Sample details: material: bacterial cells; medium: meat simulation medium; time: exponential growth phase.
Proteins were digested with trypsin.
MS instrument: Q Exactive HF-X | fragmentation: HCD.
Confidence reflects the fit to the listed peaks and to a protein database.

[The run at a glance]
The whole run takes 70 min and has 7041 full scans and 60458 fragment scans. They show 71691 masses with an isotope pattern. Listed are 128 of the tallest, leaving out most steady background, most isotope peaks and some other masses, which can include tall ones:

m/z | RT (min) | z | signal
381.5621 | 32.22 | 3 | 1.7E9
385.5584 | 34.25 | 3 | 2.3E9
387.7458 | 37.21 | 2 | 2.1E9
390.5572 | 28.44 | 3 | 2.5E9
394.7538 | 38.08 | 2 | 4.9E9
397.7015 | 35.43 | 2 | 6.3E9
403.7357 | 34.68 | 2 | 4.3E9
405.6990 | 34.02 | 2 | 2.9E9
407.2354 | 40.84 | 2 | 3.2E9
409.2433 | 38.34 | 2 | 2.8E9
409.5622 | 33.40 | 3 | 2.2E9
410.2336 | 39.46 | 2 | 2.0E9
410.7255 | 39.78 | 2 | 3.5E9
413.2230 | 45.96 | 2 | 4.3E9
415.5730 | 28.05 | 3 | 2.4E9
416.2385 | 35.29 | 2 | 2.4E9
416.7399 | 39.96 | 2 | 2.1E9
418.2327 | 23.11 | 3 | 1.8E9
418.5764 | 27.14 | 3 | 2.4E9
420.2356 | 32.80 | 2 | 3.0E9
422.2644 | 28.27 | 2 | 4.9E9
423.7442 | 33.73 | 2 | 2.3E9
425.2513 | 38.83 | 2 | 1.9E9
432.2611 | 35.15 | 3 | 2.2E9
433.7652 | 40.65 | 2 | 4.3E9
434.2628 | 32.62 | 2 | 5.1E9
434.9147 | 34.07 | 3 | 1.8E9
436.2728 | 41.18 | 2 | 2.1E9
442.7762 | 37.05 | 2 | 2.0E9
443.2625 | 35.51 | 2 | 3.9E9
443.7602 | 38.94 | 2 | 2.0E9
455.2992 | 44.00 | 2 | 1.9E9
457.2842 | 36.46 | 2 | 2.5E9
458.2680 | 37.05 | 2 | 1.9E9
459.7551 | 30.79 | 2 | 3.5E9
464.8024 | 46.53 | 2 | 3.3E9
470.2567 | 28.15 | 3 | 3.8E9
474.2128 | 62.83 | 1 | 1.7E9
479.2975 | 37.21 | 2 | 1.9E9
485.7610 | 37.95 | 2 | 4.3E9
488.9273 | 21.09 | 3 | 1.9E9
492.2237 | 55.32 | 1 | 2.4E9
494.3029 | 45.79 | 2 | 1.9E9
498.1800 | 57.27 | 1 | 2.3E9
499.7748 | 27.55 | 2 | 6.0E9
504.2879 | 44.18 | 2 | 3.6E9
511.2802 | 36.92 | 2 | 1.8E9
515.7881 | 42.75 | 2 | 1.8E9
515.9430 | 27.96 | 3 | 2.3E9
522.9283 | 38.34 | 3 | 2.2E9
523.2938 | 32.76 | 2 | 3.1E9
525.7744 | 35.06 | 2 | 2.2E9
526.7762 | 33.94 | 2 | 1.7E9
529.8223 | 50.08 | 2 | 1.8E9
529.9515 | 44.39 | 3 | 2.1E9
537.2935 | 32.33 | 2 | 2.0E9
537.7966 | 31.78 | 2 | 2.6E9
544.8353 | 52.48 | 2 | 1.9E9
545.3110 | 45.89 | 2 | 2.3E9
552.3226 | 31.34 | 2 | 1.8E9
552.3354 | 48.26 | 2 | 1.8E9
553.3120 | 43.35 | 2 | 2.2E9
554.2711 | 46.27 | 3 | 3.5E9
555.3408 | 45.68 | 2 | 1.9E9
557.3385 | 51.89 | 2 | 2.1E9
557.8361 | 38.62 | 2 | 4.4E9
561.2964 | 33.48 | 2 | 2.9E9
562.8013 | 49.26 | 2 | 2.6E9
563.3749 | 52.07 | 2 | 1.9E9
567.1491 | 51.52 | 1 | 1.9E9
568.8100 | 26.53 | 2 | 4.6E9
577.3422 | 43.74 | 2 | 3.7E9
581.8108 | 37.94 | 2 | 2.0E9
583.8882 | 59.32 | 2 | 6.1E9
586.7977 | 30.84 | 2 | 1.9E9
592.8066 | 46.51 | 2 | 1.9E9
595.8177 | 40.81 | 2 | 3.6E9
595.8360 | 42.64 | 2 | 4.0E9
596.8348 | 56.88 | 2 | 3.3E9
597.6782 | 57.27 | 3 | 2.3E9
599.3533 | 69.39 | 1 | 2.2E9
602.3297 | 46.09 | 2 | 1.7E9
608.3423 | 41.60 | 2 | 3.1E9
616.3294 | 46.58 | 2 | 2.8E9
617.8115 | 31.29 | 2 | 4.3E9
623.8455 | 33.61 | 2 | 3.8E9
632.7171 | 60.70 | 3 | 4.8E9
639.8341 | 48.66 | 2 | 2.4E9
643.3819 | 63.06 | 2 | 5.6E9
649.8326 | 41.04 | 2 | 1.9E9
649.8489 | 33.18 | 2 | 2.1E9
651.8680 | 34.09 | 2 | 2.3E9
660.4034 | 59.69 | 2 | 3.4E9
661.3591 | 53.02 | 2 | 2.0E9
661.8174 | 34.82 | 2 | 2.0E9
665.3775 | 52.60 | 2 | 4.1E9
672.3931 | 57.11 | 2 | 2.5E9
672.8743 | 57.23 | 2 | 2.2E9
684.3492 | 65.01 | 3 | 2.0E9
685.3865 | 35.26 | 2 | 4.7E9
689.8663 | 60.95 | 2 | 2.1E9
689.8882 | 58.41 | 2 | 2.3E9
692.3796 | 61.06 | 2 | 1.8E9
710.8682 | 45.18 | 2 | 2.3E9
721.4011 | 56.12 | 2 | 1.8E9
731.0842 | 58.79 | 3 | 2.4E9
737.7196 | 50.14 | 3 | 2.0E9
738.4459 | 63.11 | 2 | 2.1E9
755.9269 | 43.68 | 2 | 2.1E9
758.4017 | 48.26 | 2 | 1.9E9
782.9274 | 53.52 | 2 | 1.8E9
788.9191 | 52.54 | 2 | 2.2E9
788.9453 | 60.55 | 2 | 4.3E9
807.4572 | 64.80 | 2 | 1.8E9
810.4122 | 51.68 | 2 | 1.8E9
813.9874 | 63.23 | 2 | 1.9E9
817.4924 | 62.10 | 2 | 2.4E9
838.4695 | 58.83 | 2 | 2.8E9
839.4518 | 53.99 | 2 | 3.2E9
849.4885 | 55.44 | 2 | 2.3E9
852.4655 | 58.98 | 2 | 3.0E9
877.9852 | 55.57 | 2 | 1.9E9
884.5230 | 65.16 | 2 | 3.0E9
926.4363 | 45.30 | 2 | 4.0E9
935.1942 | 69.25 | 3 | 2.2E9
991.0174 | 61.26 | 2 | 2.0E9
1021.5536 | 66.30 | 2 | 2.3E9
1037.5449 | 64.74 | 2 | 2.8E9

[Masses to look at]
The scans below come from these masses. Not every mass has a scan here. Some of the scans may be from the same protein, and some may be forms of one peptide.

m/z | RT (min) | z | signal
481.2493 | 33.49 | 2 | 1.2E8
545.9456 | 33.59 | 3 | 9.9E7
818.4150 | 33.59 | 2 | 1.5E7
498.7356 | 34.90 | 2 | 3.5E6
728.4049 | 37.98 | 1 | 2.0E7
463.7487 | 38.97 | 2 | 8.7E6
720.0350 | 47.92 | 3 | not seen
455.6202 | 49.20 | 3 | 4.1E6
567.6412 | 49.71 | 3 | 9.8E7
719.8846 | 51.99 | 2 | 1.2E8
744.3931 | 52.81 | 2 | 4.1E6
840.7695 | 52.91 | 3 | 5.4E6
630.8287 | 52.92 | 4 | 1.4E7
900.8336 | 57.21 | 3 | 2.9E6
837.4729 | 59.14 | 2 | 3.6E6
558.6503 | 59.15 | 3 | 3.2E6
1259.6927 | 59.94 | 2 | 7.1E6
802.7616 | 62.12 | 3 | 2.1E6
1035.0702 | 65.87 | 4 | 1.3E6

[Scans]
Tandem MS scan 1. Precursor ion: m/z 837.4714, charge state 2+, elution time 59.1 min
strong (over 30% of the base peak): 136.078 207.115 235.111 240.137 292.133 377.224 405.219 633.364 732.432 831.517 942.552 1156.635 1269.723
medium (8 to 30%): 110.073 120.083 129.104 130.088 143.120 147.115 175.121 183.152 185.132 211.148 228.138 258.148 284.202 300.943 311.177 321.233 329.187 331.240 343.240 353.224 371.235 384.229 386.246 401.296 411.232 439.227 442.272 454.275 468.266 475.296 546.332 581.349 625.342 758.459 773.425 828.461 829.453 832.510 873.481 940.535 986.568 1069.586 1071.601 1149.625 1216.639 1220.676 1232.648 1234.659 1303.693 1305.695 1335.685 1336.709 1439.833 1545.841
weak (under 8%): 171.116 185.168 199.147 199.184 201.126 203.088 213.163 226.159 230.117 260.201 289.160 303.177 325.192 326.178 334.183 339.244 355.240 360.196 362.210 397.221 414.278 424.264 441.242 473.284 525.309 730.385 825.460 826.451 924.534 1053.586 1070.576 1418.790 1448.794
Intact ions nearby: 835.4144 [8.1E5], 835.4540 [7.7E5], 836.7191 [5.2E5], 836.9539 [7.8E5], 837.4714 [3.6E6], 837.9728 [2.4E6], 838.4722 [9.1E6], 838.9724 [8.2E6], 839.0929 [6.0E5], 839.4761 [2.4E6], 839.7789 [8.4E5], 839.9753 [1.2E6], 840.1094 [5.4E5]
Assignment: KPIDAYLDIEDIIR (prob. 0.90)
From: Pyruvate carboxylase (CNY62_02285, A0A1D2LTM3)
What each peak is: 136.078 [Imm-Y] | 828.461 [p-H2O 2+] | 773.425 [y13 2+] | 175.121 [y1] | 1149.625 [y9] | 986.568 [y8] | 758.459 [y6] | 1545.841 [y13] | 873.481 [y7] | 1335.685 [y11] | 321.233 [b3-H2O] | 454.275 [b4] | 1220.676 [y10] | 401.296 [y3] | 525.309 [b5] | 226.159 [b2] | 1448.794 [y12] | 339.244 [b3]
Likely co-fragmented peptide: ASVIAYEPIWAIGTGK, charge 2, m/z 838.47; its peaks: 147.115 [y1] | 258.148 [b3] | 362.210 [y4] | 371.235 [b4] | 442.272 [b5] | 475.296 [y5] | 546.332 [y6] | 942.552 [y9] | 1071.601 [y10] | 1234.659 [y11] | 1418.790 [y13]

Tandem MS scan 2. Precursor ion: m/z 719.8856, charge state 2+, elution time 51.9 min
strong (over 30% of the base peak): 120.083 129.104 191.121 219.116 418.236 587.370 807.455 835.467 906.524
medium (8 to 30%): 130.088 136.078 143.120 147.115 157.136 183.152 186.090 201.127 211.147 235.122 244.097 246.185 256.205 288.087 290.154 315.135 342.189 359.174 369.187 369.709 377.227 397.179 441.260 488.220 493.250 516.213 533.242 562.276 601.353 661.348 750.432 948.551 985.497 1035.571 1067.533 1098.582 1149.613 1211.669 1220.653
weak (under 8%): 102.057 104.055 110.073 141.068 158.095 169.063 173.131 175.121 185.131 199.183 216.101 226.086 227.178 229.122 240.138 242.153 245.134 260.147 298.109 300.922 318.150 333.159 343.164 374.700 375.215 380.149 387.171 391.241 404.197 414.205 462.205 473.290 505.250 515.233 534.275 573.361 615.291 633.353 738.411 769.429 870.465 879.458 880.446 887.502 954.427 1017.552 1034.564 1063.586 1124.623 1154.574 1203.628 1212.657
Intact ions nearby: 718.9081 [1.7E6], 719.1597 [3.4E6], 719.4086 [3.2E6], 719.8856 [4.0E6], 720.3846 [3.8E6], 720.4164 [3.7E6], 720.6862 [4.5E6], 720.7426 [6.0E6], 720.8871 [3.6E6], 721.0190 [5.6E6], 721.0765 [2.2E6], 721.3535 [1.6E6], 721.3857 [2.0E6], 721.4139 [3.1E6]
Assignment: AFANEVGYPIMVK (prob. 0.99)
From: Pyruvate carboxylase (CNY62_02285, A0A1D2LTM3)
What each peak is: 807.455 [y7] | 191.121 [a2] | 219.116 [b2] | 587.370 [y5] | 906.524 [y8] | 120.083 [Imm-F] | 129.104 [y1-H2O] | 315.135 [int ANE] | 377.227 [y3] | 147.115 [y1] | 1149.613 [y10] | 750.432 [y6] | 244.097 [int NE] | 1035.571 [y9] | 186.090 [int AN] | 290.154 [b3] | 533.242 [b5] | 1220.653 [y11] | 246.185 [y2] | 136.078 [Imm-Y] | 342.189 [int PIM] | 183.152 [int PI-CO] | 516.213 [b5-NH3] | 130.088 [y1-NH3] | 441.260 [int PIMV] | 211.147 [int PI] | 201.127 [int EV-CO] | 343.164 [int NEV] | 404.197 [b4] | 387.171 [b4-NH3] | 333.159 [int FAN] | 216.101 [int NE-CO] | 229.122 [int EV] | 473.290 [y4-NH3] | 462.205 [int FANE] | 104.055 [Imm-M] | 226.086 [int NE-H2O] | 615.291 [b6-NH3] | 414.205 [int ANEV] | 318.150 [int GYP] | 505.250 [a5] | 245.134 [int IM] | 1017.552 [y9-H2O] | 1203.628 [y11-NH3] | 158.095 [int AN-CO] | 102.057 [Imm-E] | 515.233 [b5-H2O]

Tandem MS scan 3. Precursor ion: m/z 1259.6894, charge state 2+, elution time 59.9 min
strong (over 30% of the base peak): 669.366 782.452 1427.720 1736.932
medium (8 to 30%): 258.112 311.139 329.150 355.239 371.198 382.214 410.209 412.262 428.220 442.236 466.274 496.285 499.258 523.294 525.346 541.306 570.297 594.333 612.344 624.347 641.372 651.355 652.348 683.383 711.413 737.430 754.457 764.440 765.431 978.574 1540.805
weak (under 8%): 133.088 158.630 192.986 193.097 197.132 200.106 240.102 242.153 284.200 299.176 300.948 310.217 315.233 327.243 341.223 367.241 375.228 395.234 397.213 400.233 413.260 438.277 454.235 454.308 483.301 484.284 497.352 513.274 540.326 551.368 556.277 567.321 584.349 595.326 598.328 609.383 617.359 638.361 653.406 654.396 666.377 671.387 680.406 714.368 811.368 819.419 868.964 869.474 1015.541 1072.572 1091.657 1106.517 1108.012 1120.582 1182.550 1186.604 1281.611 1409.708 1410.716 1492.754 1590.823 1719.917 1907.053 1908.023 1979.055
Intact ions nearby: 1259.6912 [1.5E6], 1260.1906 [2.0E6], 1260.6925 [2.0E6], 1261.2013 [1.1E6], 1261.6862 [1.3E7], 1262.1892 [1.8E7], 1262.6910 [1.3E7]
Assignment: EQAVLAGIPVIPGSNGPVSDLEEVK (prob. 0.99)
From: Pyruvate carboxylase (CNY62_02285, A0A1D2LTM3)
What each peak is: 1736.932 [y17] | 1427.720 [y14] | 669.366 [b7] | 782.452 [b8] | 410.209 [b4-H2O] | 523.294 [b5-H2O] | 651.355 [b7-H2O] | 428.220 [b4] | 329.150 [b3] | 612.344 [b6] | 541.306 [b5] | 311.139 [b3-H2O] | 754.457 [a8] | 1540.805 [y15] | 594.333 [b6-H2O] | 412.262 [int QAVL] | 764.440 [b8-H2O] | 765.431 [b8-NH3] | 355.239 [int AVLA] | 258.112 [b2] | 978.574 [b10] | 641.372 [a7] | 299.176 [int QAV] | 310.217 [int IPV] | 1072.572 [y10] | 714.368 [y14 2+] | 197.132 [int PV] | 819.419 [y7] | 284.200 [int AVL] | 869.474 [y17 2+ M+1] | 1091.657 [b11] | 1907.053 [y19] | 868.964 [y17 2+] | 240.102 [b2-H2O] | 1015.541 [y9] | 341.223 [int VLAG] | 367.241 [int GIPV] | 617.359 [y5] | 1410.716 [y14-H2O M+1] | 1719.917 [y17-NH3] | 242.153 [int LAG] | 1186.604 [y11] | 1409.708 [y14-H2O] | 200.106 [int QA] | 375.228 [y3] | 584.349 [a6]

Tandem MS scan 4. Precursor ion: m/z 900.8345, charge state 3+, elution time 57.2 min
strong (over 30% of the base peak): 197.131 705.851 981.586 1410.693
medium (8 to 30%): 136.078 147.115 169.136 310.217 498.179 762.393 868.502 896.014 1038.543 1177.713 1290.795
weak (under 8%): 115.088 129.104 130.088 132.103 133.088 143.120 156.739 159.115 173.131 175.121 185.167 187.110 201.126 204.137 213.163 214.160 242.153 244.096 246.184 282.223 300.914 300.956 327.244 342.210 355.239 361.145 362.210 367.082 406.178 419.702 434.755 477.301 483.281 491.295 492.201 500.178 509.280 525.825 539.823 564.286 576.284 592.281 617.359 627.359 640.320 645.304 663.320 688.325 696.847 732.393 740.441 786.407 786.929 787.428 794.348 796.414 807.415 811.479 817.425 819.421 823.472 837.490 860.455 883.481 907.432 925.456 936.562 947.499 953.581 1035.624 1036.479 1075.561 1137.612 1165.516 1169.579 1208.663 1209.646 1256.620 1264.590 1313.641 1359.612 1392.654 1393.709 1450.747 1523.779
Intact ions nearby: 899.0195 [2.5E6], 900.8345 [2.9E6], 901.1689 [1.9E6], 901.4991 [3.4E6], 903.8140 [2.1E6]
Assignment: AKEQAVLAGIPVIPGSN[Ammonia-loss]GPVSDLEEVK (prob. 0.65)
From: Pyruvate carboxylase (CNY62_02285, A0A1D2LTM3), if the peptide is right
What each peak is: 705.851 [y14 2+] | 1410.693 [y14] | 981.586 [b10] | 197.131 [int PV] | 1177.713 [b12] | 868.502 [b9] | 310.217 [int IPV] | 169.136 [int PV-CO] | 1290.795 [b13] | 762.393 [y15 2+] | 147.115 [y1] | 539.823 [b11 2+] | 811.479 [b8] | 246.184 [y2] | 819.421 [y7] | 740.441 [b7] | 1313.641 [y13] | 129.104 [y1-H2O] | 627.359 [b6] | 860.455 [y17 2+] | 362.210 [b7-NH3 2+] | 159.115 [int VS-CO] | 491.295 [b10 2+] | 617.359 [y5] | 1256.620 [y12] | 696.847 [y14-H2O 2+] | 187.110 [int VS] | 242.153 [int LAG] | 355.239 [int AVLA] | 130.088 [y1-NH3] | 213.163 [int VL] | 1523.779 [y15] | 732.393 [y6] | 434.755 [b9 2+] | 1169.579 [y11] | 185.167 [int VL-CO]

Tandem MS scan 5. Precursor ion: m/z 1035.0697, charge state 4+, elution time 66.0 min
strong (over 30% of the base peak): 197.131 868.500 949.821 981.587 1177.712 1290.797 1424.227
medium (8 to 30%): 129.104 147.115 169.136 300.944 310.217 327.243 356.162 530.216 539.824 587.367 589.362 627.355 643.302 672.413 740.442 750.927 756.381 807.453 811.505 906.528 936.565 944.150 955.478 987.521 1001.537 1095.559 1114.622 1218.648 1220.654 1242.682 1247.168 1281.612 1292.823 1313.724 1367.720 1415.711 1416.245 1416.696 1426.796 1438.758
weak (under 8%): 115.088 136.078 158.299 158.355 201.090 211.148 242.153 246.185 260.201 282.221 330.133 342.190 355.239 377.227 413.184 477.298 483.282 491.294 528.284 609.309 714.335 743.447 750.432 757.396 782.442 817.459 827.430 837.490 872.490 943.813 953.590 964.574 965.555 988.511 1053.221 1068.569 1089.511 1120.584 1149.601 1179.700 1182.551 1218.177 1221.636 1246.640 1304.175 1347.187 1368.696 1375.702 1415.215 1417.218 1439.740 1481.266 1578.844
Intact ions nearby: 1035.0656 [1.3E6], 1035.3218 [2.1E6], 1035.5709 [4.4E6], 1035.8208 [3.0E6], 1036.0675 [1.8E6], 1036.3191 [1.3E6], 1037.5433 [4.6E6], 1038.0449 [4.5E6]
Relative to scan 2, the neutral mass is about 2698.49 Da heavier. The peaks in common include that scan's y1, y2, y3, y5, y6, y7, y8 and y11.
Assignment: AKEQAVLAGIPVIPGSNGPVSDLEEVKAFANEVGYPIMVK (prob. 0.98)
From: Pyruvate carboxylase (CNY62_02285, A0A1D2LTM3)
What each peak is: 981.587 [b10] | 1424.227 [y27 2+] | 949.821 [y27 3+] | 197.131 [int PV] | 1290.797 [b13] | 1177.712 [b12] | 868.500 [b9] | 310.217 [int IPV] | 587.367 [y5] | 169.136 [int PV-CO] | 807.453 [y7] | 539.824 [b11 2+] | 129.104 [y1-H2O] | 627.355 [b6] | 589.362 [b12 2+] | 1415.711 [y27-NH3 2+] | 147.115 [y1] | 740.442 [b7] | 987.521 [y28 3+] | 1367.720 [y12] | 356.162 [int PGSN] | 1220.654 [y11] | 1438.758 [y13] | 906.528 [y8] | 491.294 [b10 2+] | 377.227 [y3] | 355.239 [int AVLA] | 242.153 [int LAG] | 953.590 [a10] | 1375.702 [y26 2+] | 750.432 [y6] | 1347.187 [y25 2+] | 528.284 [b5] | 211.148 [int IP] | 136.078 [Imm-Y] | 342.190 [int PIM] | 1578.844 [y30 2+] | 413.184 [int PGSNG] | 246.185 [y2]

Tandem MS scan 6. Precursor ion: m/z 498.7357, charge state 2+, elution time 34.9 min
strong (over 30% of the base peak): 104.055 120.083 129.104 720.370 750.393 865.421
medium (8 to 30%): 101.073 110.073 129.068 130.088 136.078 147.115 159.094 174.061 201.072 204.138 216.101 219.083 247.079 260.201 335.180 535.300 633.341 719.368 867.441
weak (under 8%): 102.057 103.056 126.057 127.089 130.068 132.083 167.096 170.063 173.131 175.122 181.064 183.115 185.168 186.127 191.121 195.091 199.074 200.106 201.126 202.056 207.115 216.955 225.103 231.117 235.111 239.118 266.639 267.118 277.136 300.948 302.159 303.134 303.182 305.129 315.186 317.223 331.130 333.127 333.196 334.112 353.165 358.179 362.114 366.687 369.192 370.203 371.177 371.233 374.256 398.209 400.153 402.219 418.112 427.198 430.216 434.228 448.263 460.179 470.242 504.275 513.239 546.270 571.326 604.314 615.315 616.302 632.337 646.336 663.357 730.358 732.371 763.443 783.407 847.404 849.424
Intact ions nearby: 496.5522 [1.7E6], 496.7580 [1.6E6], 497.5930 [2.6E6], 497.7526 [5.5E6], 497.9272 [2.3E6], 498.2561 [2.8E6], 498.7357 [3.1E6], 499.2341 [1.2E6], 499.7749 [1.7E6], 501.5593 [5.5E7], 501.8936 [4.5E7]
Assignment: MDSQSLMGK (prob. 0.99)
From: Glycerate 2-kinase (garK, A0A1D2L5K2)
What each peak is: 104.055 [Imm-M] | 865.421 [y8] | 129.104 [y1-H2O] | 750.393 [y7] | 247.079 [b2] | 147.115 [y1] | 204.138 [y2] | 101.073 [Imm-Q] | 335.180 [y3] | 535.300 [y5] | 219.083 [a2] | 130.088 [y1-NH3] | 448.263 [y4] | 646.336 [y6-NH3] | 847.404 [y8-H2O] | 186.127 [y2-H2O] | 663.357 [y6] | 331.130 [int DSQ] | 334.112 [b3] | 303.134 [int SQS] | 302.159 [int LMG]

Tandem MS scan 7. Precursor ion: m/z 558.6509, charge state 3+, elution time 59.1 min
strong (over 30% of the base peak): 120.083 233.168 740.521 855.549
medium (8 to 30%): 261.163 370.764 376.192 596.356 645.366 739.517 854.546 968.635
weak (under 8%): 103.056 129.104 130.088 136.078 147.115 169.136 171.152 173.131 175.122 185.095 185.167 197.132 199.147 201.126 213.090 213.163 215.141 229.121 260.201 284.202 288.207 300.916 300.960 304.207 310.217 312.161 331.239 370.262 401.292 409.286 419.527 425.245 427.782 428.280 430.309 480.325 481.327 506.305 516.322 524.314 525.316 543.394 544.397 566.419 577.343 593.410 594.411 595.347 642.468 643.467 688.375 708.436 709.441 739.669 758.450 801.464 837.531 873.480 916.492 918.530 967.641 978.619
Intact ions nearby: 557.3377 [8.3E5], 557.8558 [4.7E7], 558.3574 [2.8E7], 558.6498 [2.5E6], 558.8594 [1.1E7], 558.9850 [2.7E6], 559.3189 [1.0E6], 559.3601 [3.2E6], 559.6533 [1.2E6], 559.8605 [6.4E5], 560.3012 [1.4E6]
Same neutral mass as scan 1, at another charge and at about the same time. Recurring here: that scan's b5, y1, y3, y6 and y7.
Assignment: KPIDAYLDIEDIIR (prob. 0.90)
From: Pyruvate carboxylase (CNY62_02285, A0A1D2LTM3)
What each peak is: 645.366 [y5] | 688.375 [b6] | 525.316 [b5] | 516.322 [y4] | 916.492 [b8] | 873.480 [y7] | 136.078 [Imm-Y] | 175.122 [y1] | 758.450 [y6] | 401.292 [y3] | 801.464 [b7] | 288.207 [y2]
Likely co-fragmented peptide: FLDPVIVALK, charge 2, m/z 557.86; its peaks: 147.115 [y1] | 260.201 [y2] | 261.163 [b2] | 331.239 [y3] | 376.192 [b3] | 430.309 [y4] | 543.394 [y5] | 642.468 [y6] | 739.517 [y7] | 854.546 [y8]

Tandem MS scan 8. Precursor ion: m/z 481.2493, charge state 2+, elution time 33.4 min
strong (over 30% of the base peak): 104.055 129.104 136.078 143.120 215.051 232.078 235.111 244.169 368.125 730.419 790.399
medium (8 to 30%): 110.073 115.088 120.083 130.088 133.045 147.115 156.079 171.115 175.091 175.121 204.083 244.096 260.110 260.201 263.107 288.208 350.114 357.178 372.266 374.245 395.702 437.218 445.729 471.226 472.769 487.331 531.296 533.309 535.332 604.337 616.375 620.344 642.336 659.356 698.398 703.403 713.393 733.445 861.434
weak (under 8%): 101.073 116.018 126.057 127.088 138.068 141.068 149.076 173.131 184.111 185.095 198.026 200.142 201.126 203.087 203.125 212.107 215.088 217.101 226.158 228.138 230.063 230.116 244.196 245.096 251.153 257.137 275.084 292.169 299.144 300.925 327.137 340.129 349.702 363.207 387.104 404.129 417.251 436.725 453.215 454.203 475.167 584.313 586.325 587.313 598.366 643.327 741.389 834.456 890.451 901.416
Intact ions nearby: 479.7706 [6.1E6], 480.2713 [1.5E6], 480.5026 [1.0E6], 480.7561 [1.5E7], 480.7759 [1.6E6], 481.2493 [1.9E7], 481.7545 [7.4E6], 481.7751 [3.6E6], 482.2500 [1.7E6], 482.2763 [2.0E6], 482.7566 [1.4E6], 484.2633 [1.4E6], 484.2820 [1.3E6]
Assignment: AC[Carbamidomethyl]NELNIK (prob. 0.99)
From: Pyruvate carboxylase (CNY62_02285, A0A1D2LTM3)
What each peak is: 730.419 [y6] | 129.104 [y1-H2O] | 232.078 [b2] | 244.169 [y4 2+] | 147.115 [y1] | 204.083 [a2] | 374.245 [y3] | 616.375 [y5] | 487.331 [y4] | 445.729 [y7 2+] | 471.226 [int NELN] | 260.201 [y2] | 130.088 [y1-NH3] | 437.218 [y7-NH3 2+] | 713.393 [y6-NH3] | 133.045 [Imm-C(cam)] | 436.725 [y7-H2O 2+] | 890.451 [y7] | 404.129 [int C[Carbamidomethyl]NE] | 475.167 [b4] | 598.366 [y5-H2O]

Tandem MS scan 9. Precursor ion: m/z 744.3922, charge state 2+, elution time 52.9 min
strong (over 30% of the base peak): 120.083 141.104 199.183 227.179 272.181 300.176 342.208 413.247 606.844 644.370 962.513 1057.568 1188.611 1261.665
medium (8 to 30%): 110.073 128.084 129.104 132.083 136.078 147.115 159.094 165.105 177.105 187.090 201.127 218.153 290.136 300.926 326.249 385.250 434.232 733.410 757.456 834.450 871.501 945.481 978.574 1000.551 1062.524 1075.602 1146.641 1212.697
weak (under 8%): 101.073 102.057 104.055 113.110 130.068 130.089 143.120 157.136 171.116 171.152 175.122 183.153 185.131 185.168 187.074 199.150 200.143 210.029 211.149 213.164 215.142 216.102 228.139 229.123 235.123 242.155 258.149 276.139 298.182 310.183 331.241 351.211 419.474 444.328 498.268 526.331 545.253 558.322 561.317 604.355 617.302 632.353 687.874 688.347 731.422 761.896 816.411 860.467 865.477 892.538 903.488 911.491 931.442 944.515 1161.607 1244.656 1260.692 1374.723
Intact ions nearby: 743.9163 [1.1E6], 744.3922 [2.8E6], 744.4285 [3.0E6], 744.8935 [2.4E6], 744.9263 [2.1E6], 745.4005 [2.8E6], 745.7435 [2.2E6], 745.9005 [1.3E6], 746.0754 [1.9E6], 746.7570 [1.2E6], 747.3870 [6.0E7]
Assignment: IWMGENLPISAEK (prob. 0.98)
From: MEKHLA domain-containing protein (CNY62_05715, A0A291BXK8)
What each peak is: 300.176 [b2] | 1188.611 [y11] | 644.370 [y6] | 1057.568 [y10] | 272.181 [a2] | 147.115 [y1] | 159.094 [Imm-W] | 129.104 [y1-H2O] | 434.232 [y4] | 871.501 [y8] | 757.456 [y7] | 1000.551 [y9] | 130.089 [y1-NH3] | 104.055 [Imm-M] | 102.057 [Imm-E] | 298.182 [int PIS] | 258.149 [y2-H2O]
Likely co-fragmented peptide: IIDAIQTEC[Carbamidomethyl]LLAK, charge 2, m/z 744.42; its peaks: 218.153 [y2] | 227.179 [b2] | 331.241 [y3] | 342.208 [b3] | 413.247 [b4] | 444.328 [y4] | 526.331 [b5] | 604.355 [y5] | 834.450 [y7] | 962.513 [y8] | 1075.602 [y9] | 1146.641 [y10] | 1261.665 [y11]

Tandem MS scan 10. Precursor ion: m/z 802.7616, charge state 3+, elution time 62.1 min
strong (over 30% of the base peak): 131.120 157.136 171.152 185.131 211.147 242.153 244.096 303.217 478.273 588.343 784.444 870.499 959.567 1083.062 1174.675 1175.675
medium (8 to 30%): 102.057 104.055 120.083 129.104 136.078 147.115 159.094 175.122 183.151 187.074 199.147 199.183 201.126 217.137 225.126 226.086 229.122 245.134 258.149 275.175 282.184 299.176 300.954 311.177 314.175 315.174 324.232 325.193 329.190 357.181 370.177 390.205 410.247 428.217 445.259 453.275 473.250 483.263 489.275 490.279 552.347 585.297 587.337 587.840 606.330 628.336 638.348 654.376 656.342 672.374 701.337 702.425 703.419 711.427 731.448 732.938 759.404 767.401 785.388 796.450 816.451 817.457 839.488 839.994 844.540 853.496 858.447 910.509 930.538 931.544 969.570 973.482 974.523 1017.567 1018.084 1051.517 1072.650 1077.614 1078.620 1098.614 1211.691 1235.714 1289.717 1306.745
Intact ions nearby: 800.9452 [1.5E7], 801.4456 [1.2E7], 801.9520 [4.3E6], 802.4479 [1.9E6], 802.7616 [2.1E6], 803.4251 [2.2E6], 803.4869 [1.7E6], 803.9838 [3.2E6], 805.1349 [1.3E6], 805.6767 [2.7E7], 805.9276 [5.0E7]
Assignment: LQGC[Carbamidomethyl]GADLGEVAYIDLSLLDKR (prob. 0.99)
From: Glycerate 2-kinase (garK, A0A1D2L5K2)
What each peak is: 242.153 [b2] | 303.217 [y2] | 1083.062 [y20 2+] | 959.567 [y8] | 136.078 [Imm-Y] | 974.523 [y18 2+] | 1306.745 [y11] | 1235.714 [y10] | 1072.650 [y9] | 844.540 [y7] | 1289.717 [y11-NH3] | 299.176 [b3] | 225.126 [b2-NH3] | 731.448 [y6] | 703.419 [y12 2+] | 102.057 [Imm-E] | 175.122 [y1] | 796.450 [y14 2+] | 910.509 [y16 2+]
Likely co-fragmented peptide: IAPLLEVPLGTPVMR, charge 2, m/z 803.48; its peaks: 185.131 [b2] | 282.184 [b3] | 870.499 [y8] | 969.570 [y9] | 1098.614 [y10] | 1211.691 [y11]

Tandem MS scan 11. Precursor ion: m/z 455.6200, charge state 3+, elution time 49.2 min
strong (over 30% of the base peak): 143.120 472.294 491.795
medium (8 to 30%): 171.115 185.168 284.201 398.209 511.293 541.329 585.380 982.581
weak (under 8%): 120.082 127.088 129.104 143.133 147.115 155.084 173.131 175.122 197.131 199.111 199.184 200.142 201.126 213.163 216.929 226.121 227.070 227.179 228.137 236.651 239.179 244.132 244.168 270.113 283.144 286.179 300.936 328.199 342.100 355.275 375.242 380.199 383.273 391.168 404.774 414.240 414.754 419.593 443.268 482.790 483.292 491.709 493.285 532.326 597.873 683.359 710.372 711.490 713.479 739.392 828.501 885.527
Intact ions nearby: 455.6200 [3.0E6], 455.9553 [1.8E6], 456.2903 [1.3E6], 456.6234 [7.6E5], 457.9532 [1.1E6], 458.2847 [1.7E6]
Assignment: GLLVPGDKIPSIR (prob. 0.99)
From: GntR family transcriptional regulator (ytrA, A0A1D2K9I9)
What each peak is: 491.795 [y9 2+] | 143.120 [a2] | 472.294 [y4] | 284.201 [b3] | 171.115 [b2] | 185.168 [int LV-CO] | 398.209 [int PGDK] | 541.329 [y10 2+] | 982.581 [y9] | 585.380 [y5] | 511.293 [int PGDKI] | 885.527 [y8] | 270.113 [int PGD] | 213.163 [int LV] | 175.122 [y1] | 443.268 [y8 2+] | 713.479 [y6] | 597.873 [y11 2+] | 236.651 [y4 2+] | 483.292 [y9-H2O 2+ M+1] | 482.790 [y9-H2O 2+] | 199.184 [int LL-CO] | 828.501 [y7] | 173.131 [int SI-CO] | 155.084 [int PG] | 201.126 [int SI] | 244.132 [int DK] | 375.242 [y3] | 355.275 [a4] | 227.179 [int LL] | 383.273 [b4] | 532.326 [y10-H2O 2+] | 127.088 [int PG-CO] | 228.137 [y4-NH3 2+] | 414.240 [int GDKI] | 197.131 [int VP] | 414.754 [y7 2+]

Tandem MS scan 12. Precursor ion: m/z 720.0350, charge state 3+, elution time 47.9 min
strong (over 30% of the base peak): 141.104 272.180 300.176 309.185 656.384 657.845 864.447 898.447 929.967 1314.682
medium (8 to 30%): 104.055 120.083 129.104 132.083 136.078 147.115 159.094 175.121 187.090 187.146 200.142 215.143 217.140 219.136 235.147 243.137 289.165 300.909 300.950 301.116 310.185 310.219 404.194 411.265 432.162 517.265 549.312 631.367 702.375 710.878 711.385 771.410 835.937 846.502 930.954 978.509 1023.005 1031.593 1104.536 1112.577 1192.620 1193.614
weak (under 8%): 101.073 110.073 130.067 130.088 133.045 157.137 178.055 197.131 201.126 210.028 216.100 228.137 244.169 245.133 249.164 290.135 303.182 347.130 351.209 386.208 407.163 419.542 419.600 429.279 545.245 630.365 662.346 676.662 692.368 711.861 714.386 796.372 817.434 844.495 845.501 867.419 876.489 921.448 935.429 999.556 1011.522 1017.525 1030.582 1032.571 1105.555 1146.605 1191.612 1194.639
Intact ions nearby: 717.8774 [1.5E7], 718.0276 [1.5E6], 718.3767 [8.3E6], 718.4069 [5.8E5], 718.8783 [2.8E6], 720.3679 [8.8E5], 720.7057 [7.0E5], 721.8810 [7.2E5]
Relative to scan 9, this peptide measures about 670.31 Da heavier. The peaks in common include scan 9's b2. Shifted by that mass: scan 9's y1 to 817.434 (y6 here), y4 to 1104.536 (y9 here), y6 to 1314.682 (y11 here).
Assignment: IWMGENLPISAEKQEEQR (prob. 0.99)
From: MEKHLA domain-containing protein (CNY62_05715, A0A291BXK8)
What each peak is: 929.967 [y16 2+] | 300.176 [b2] | 864.447 [y15 2+] | 1314.682 [y11] | 272.180 [a2] | 657.845 [y11 2+] | 159.094 [Imm-W] | 411.265 [int LPIS] | 771.410 [y13 2+] | 175.121 [y1] | 1023.005 [y17 2+] | 1104.536 [y9] | 301.116 [int GEN] | 835.937 [y14 2+] | 104.055 [Imm-M] | 432.162 [int MGEN] | 303.182 [y2] | 101.073 [Imm-Q] | 817.434 [y6] | 386.208 [int EKQ] | 714.386 [y12 2+] | 921.448 [y16-NH3 2+]

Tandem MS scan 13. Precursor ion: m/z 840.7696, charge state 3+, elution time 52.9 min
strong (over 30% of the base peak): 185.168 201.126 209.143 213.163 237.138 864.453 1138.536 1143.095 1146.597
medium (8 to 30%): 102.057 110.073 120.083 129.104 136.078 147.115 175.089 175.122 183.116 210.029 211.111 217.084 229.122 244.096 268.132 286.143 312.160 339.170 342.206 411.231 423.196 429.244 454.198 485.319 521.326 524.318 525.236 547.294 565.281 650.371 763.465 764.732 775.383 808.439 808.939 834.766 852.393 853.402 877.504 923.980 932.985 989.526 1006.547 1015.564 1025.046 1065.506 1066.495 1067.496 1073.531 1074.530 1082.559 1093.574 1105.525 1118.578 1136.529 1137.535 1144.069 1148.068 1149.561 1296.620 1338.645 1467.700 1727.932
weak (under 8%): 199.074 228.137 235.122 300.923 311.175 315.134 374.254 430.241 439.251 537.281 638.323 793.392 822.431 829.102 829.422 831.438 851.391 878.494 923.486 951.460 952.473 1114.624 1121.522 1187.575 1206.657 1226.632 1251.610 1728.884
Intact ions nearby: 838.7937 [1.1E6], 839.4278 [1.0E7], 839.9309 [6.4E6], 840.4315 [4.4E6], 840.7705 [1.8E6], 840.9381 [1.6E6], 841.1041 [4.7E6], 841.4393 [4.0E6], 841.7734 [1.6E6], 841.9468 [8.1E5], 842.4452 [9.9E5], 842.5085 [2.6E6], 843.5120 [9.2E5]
Assignment: EVGADAIHPGYGFLSENLEFAKR (prob. 0.99)
From: Pyruvate carboxylase (CNY62_02285, A0A1D2LTM3)
What each peak is: 201.126 [a2] | 1146.597 [y21 2+] | 864.453 [y15 2+] | 1093.574 [y9] | 834.766 [p-H2O 3+] | 229.122 [b2] | 120.083 [Imm-F] | 175.122 [y1] | 932.985 [y16 2+] | 110.073 [Imm-H] | 650.371 [y5] | 1082.559 [y19 2+] | 877.504 [y7] | 211.111 [b2-H2O] | 521.326 [y4] | 525.236 [b6-H2O] | 1296.620 [b13-H2O] | 454.198 [b5-H2O] | 547.294 [y9 2+] | 1006.547 [y8] | 102.057 [a1] | 136.078 [Imm-Y] | 775.383 [b8-H2O] | 217.084 [int SE] | 923.980 [y16-H2O 2+] | 244.096 [int EN] | 764.732 [y21 3+] | 1025.046 [y18 2+] | 268.132 [b3-H2O] | 339.170 [b4-H2O] | 989.526 [y17 2+] | 1065.506 [b20-NH3 2+] | 286.143 [b3] | 235.122 [int HP] | 638.323 [b7-H2O] | 228.137 [int NL] | 374.254 [y3] | 793.392 [b8] | 199.074 [int SE-H2O] | 315.134 [int GADA] | 1206.657 [y10] | 439.251 [y7 2+]
Likely co-fragmented peptide: LVESIADVDEAIM[Oxidation]EK, charge 2, m/z 839.43; its peaks: 147.115 [y1] | 213.163 [b2] | 342.206 [b3] | 423.196 [y3] | 851.391 [y7] | 1136.529 [y10]

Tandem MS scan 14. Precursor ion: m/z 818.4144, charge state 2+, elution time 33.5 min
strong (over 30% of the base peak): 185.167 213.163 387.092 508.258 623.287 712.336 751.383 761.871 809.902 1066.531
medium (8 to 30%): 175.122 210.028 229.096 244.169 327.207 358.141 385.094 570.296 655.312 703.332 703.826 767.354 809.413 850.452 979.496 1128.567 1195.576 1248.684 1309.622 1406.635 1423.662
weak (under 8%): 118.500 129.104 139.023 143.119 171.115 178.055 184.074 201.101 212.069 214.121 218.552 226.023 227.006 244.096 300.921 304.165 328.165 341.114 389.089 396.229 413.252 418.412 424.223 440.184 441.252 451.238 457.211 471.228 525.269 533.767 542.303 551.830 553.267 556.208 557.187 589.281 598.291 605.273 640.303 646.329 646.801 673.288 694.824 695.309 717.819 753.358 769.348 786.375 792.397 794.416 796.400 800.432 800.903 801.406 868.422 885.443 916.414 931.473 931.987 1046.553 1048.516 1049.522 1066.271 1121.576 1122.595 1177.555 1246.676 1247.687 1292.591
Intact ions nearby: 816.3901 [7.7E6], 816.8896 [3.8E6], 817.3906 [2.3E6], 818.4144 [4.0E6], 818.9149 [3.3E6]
Assignment: IVNNESEVKDGFER (prob. 0.99)
From: Pyruvate carboxylase (CNY62_02285, A0A1D2LTM3)
What each peak is: 712.336 [y12 2+] | 185.167 [a2] | 1066.531 [y9] | 508.258 [y4] | 809.902 [p-NH3 2+] | 761.871 [y13 2+] | 213.163 [b2] | 623.287 [y5] | 751.383 [y6] | 1423.662 [y12] | 850.452 [y7] | 703.826 [y12-NH3 2+] | 175.122 [y1] | 655.312 [y11 2+] | 1195.576 [y10] | 229.096 [int NN] | 979.496 [y8] | 1309.622 [y11] | 358.141 [int NNE] | 327.207 [b3] | 809.413 [p-H2O 2+] | 570.296 [b5] | 1406.635 [y12-NH3] | 1128.567 [b10] | 703.332 [y12-H2O 2+] | 441.252 [b4] | 304.165 [y2] | 753.358 [y13-NH3 2+] | 457.211 [int VNNE] | 786.375 [b7] | 1177.555 [y10-H2O] | 769.348 [b7-NH3] | 214.121 [int VN] | 201.101 [int NN-CO] | 885.443 [b8] | 533.767 [y9 2+] | 868.422 [b8-NH3] | 598.291 [y10 2+] | 553.267 [b5-NH3] | 646.801 [y11-NH3 2+] | 451.238 [y3] | 244.096 [int NE] | 1292.591 [y11-NH3] | 589.281 [y10-H2O 2+] | 640.303 [b6-NH3] | 542.303 [a5] | 1049.522 [y9-H2O M+1] | 1048.516 [y9-H2O] | 424.223 [b4-NH3] | 605.273 [y5-H2O] | 328.165 [int VNN]

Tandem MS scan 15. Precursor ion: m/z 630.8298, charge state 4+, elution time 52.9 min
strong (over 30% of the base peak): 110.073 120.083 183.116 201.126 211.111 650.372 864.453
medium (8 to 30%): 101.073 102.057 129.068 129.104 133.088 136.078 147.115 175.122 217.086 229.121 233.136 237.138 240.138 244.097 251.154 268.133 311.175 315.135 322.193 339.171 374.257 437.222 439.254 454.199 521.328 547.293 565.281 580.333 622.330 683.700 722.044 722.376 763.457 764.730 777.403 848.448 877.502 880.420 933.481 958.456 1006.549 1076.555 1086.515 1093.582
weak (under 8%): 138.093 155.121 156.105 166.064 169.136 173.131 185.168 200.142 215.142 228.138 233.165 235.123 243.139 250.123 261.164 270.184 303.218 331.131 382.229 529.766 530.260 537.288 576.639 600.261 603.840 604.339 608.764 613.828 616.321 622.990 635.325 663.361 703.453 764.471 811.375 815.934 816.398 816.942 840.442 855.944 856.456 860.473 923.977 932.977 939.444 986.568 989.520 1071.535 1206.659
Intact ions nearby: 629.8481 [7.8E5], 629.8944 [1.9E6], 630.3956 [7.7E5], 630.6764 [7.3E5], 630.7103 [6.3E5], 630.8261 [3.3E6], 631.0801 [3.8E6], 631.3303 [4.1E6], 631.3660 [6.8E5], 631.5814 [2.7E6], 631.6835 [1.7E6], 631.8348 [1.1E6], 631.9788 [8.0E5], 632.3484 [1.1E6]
Same neutral mass as scan 13, at another charge and at about the same time. The peaks in common include that scan's y8, y9, y9 2+, y10, y15 2+, y16 2+, y17 2+ and y21 3+.
Assignment: EVGADAIHPGYGFLSENLEFAKR (prob. 0.99)
From: Pyruvate carboxylase (CNY62_02285, A0A1D2LTM3)
What each peak is: 201.126 [a2] | 864.453 [y15 2+] | 650.372 [y5] | 211.111 [b2-H2O] | 120.083 [Imm-F] | 110.073 [Imm-H] | 722.376 [y19 3+ M+1] | 1093.582 [y9] | 244.097 [int EN] | 521.328 [y4] | 101.073 [int GA-CO] | 175.122 [y1] | 877.502 [y7] | 764.730 [y21 3+] | 268.133 [b3-H2O] | 229.121 [b2] | 722.044 [y19 3+] | 129.068 [int GA] | 547.293 [y9 2+] | 102.057 [a1] | 763.457 [y6] | 315.135 [int GADA] | 622.330 [y16 3+] | 1006.549 [y8] | 437.222 [int DAIH] | 1076.555 [y9-NH3] | 439.254 [y7 2+] | 339.171 [b4-H2O] | 933.481 [y16 2+ M+1] | 136.078 [Imm-Y] | 251.154 [int IH] | 217.086 [int SE] | 683.700 [y18 3+] | 454.199 [b5-H2O] | 322.193 [int AIH] | 374.257 [y3] | 235.123 [int HP] | 200.142 [int AK] | 604.339 [y10 2+ M+1] | 932.977 [y16 2+] | 1206.659 [y10] | 860.473 [y7-NH3] | 603.840 [y10 2+] | 261.164 [y4 2+] | 215.142 [int LE-CO] | 576.639 [y15 3+] | 303.218 [y2] | 331.131 [int SEN] | 635.325 [int PGYGFL] | 855.944 [y15-NH3 2+] | 228.138 [int NL] | 243.139 [int LE] | 989.520 [y17 2+] | 815.934 [y14 2+] | 923.977 [y16-H2O 2+] | 382.229 [y6 2+]

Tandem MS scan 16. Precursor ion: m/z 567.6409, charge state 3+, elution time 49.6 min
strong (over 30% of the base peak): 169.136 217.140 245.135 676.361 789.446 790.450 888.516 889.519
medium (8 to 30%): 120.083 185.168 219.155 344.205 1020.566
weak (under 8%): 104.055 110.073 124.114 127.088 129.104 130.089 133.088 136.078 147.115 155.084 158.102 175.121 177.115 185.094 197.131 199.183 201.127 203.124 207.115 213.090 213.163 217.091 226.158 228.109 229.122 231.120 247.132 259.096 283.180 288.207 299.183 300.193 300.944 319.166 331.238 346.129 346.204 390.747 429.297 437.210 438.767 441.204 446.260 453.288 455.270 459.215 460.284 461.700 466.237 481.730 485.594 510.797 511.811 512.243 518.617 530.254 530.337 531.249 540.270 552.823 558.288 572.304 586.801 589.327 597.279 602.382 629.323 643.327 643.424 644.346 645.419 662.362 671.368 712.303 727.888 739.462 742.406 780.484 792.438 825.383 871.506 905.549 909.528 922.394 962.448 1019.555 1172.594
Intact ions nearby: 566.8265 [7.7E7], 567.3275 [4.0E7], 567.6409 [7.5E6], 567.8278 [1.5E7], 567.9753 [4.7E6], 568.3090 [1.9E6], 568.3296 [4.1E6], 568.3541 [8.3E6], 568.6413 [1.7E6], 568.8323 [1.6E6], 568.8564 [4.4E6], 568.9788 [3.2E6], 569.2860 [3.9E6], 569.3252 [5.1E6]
Assignment: FVGPKPIHLDMFGDK (prob. 0.90)
From: Pyruvate carboxylase (CNY62_02285, A0A1D2LTM3)
What each peak is: 120.083 [Imm-F] | 219.155 [a2] | 129.104 [y1-H2O] | 147.115 [y1] | 727.888 [y13 2+] | 110.073 [Imm-H] | 130.089 [y1-NH3] | 1172.594 [y10] | 104.055 [Imm-M] | 712.303 [y6] | 485.594 [y13 3+] | 552.823 [b10 2+] | 597.279 [y5] | 586.801 [y10 2+] | 518.617 [y14 3+] | 739.462 [b7] | 319.166 [y3] | 466.237 [y4] | 438.767 [b8 2+] | 481.730 [y8 2+] | 962.448 [y8]
Likely co-fragmented peptide: LMVISEELAK, charge 2, m/z 566.83; its peaks: 245.135 [b2] | 331.238 [y3] | 344.205 [b3] | 460.284 [y4] | 589.327 [y5] | 676.361 [y6] | 789.446 [y7] | 888.516 [y8] | 1019.555 [y9]

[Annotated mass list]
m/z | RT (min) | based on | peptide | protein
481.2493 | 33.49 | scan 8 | AC[Carbamidomethyl]NELNIK | Pyruvate carboxylase (A0A1D2LTM3)
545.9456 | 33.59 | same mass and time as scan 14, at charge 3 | IVNNESEVKDGFER | Pyruvate carboxylase (A0A1D2LTM3)
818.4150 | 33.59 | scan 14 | IVNNESEVKDGFER | Pyruvate carboxylase (A0A1D2LTM3)
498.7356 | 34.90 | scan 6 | MDSQSLMGK | garK
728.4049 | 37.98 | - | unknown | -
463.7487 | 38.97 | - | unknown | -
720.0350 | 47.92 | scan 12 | IWMGENLPISAEKQEEQR | MEKHLA domain-containing protein (A0A291BXK8)
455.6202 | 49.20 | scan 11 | GLLVPGDKIPSIR | ytrA
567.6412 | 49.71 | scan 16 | FVGPKPIHLDMFGDK | Pyruvate carboxylase (A0A1D2LTM3)
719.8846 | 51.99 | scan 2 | AFANEVGYPIMVK | Pyruvate carboxylase (A0A1D2LTM3)
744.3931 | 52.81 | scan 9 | IWMGENLPISAEK | MEKHLA domain-containing protein (A0A291BXK8)
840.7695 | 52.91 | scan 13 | EVGADAIHPGYGFLSENLEFAKR | Pyruvate carboxylase (A0A1D2LTM3)
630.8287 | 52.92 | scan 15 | EVGADAIHPGYGFLSENLEFAKR | Pyruvate carboxylase (A0A1D2LTM3)
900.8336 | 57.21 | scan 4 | AKEQAVLAGIPVIPGSN[Ammonia-loss]GPVSDLEEVK (uncertain) | Pyruvate carboxylase (A0A1D2LTM3), if the peptide is right
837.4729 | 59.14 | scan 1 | KPIDAYLDIEDIIR | Pyruvate carboxylase (A0A1D2LTM3)
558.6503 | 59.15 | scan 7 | KPIDAYLDIEDIIR | Pyruvate carboxylase (A0A1D2LTM3)
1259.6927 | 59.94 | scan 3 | EQAVLAGIPVIPGSNGPVSDLEEVK | Pyruvate carboxylase (A0A1D2LTM3)
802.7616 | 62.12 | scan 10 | LQGC[Carbamidomethyl]GADLGEVAYIDLSLLDKR | garK
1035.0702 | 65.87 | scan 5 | AKEQAVLAGIPVIPGSNGPVSDLEEVKAFANEVGYPIMVK | Pyruvate carboxylase (A0A1D2LTM3)

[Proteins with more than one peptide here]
- Scans 1, 2, 3, 5, 7, 8, 13, 14, 15 and 16: 8 peptides of Pyruvate carboxylase (CNY62_02285, A0A1D2LTM3). These scans cover residues 22-29, 58-71, 75-97, 105-119, 122-161 and 173-186 of its 1144 residues. Scan 4 may belong here too.
- Scans 6 and 10: 2 peptides of Glycerate 2-kinase (garK, A0A1D2L5K2). These scans cover residues 159-180 and 289-297 of its 370 residues.
- Scans 9 and 12: 2 peptides of MEKHLA domain-containing protein (CNY62_05715, A0A291BXK8). These scans cover residues 22-39 of its 159 residues.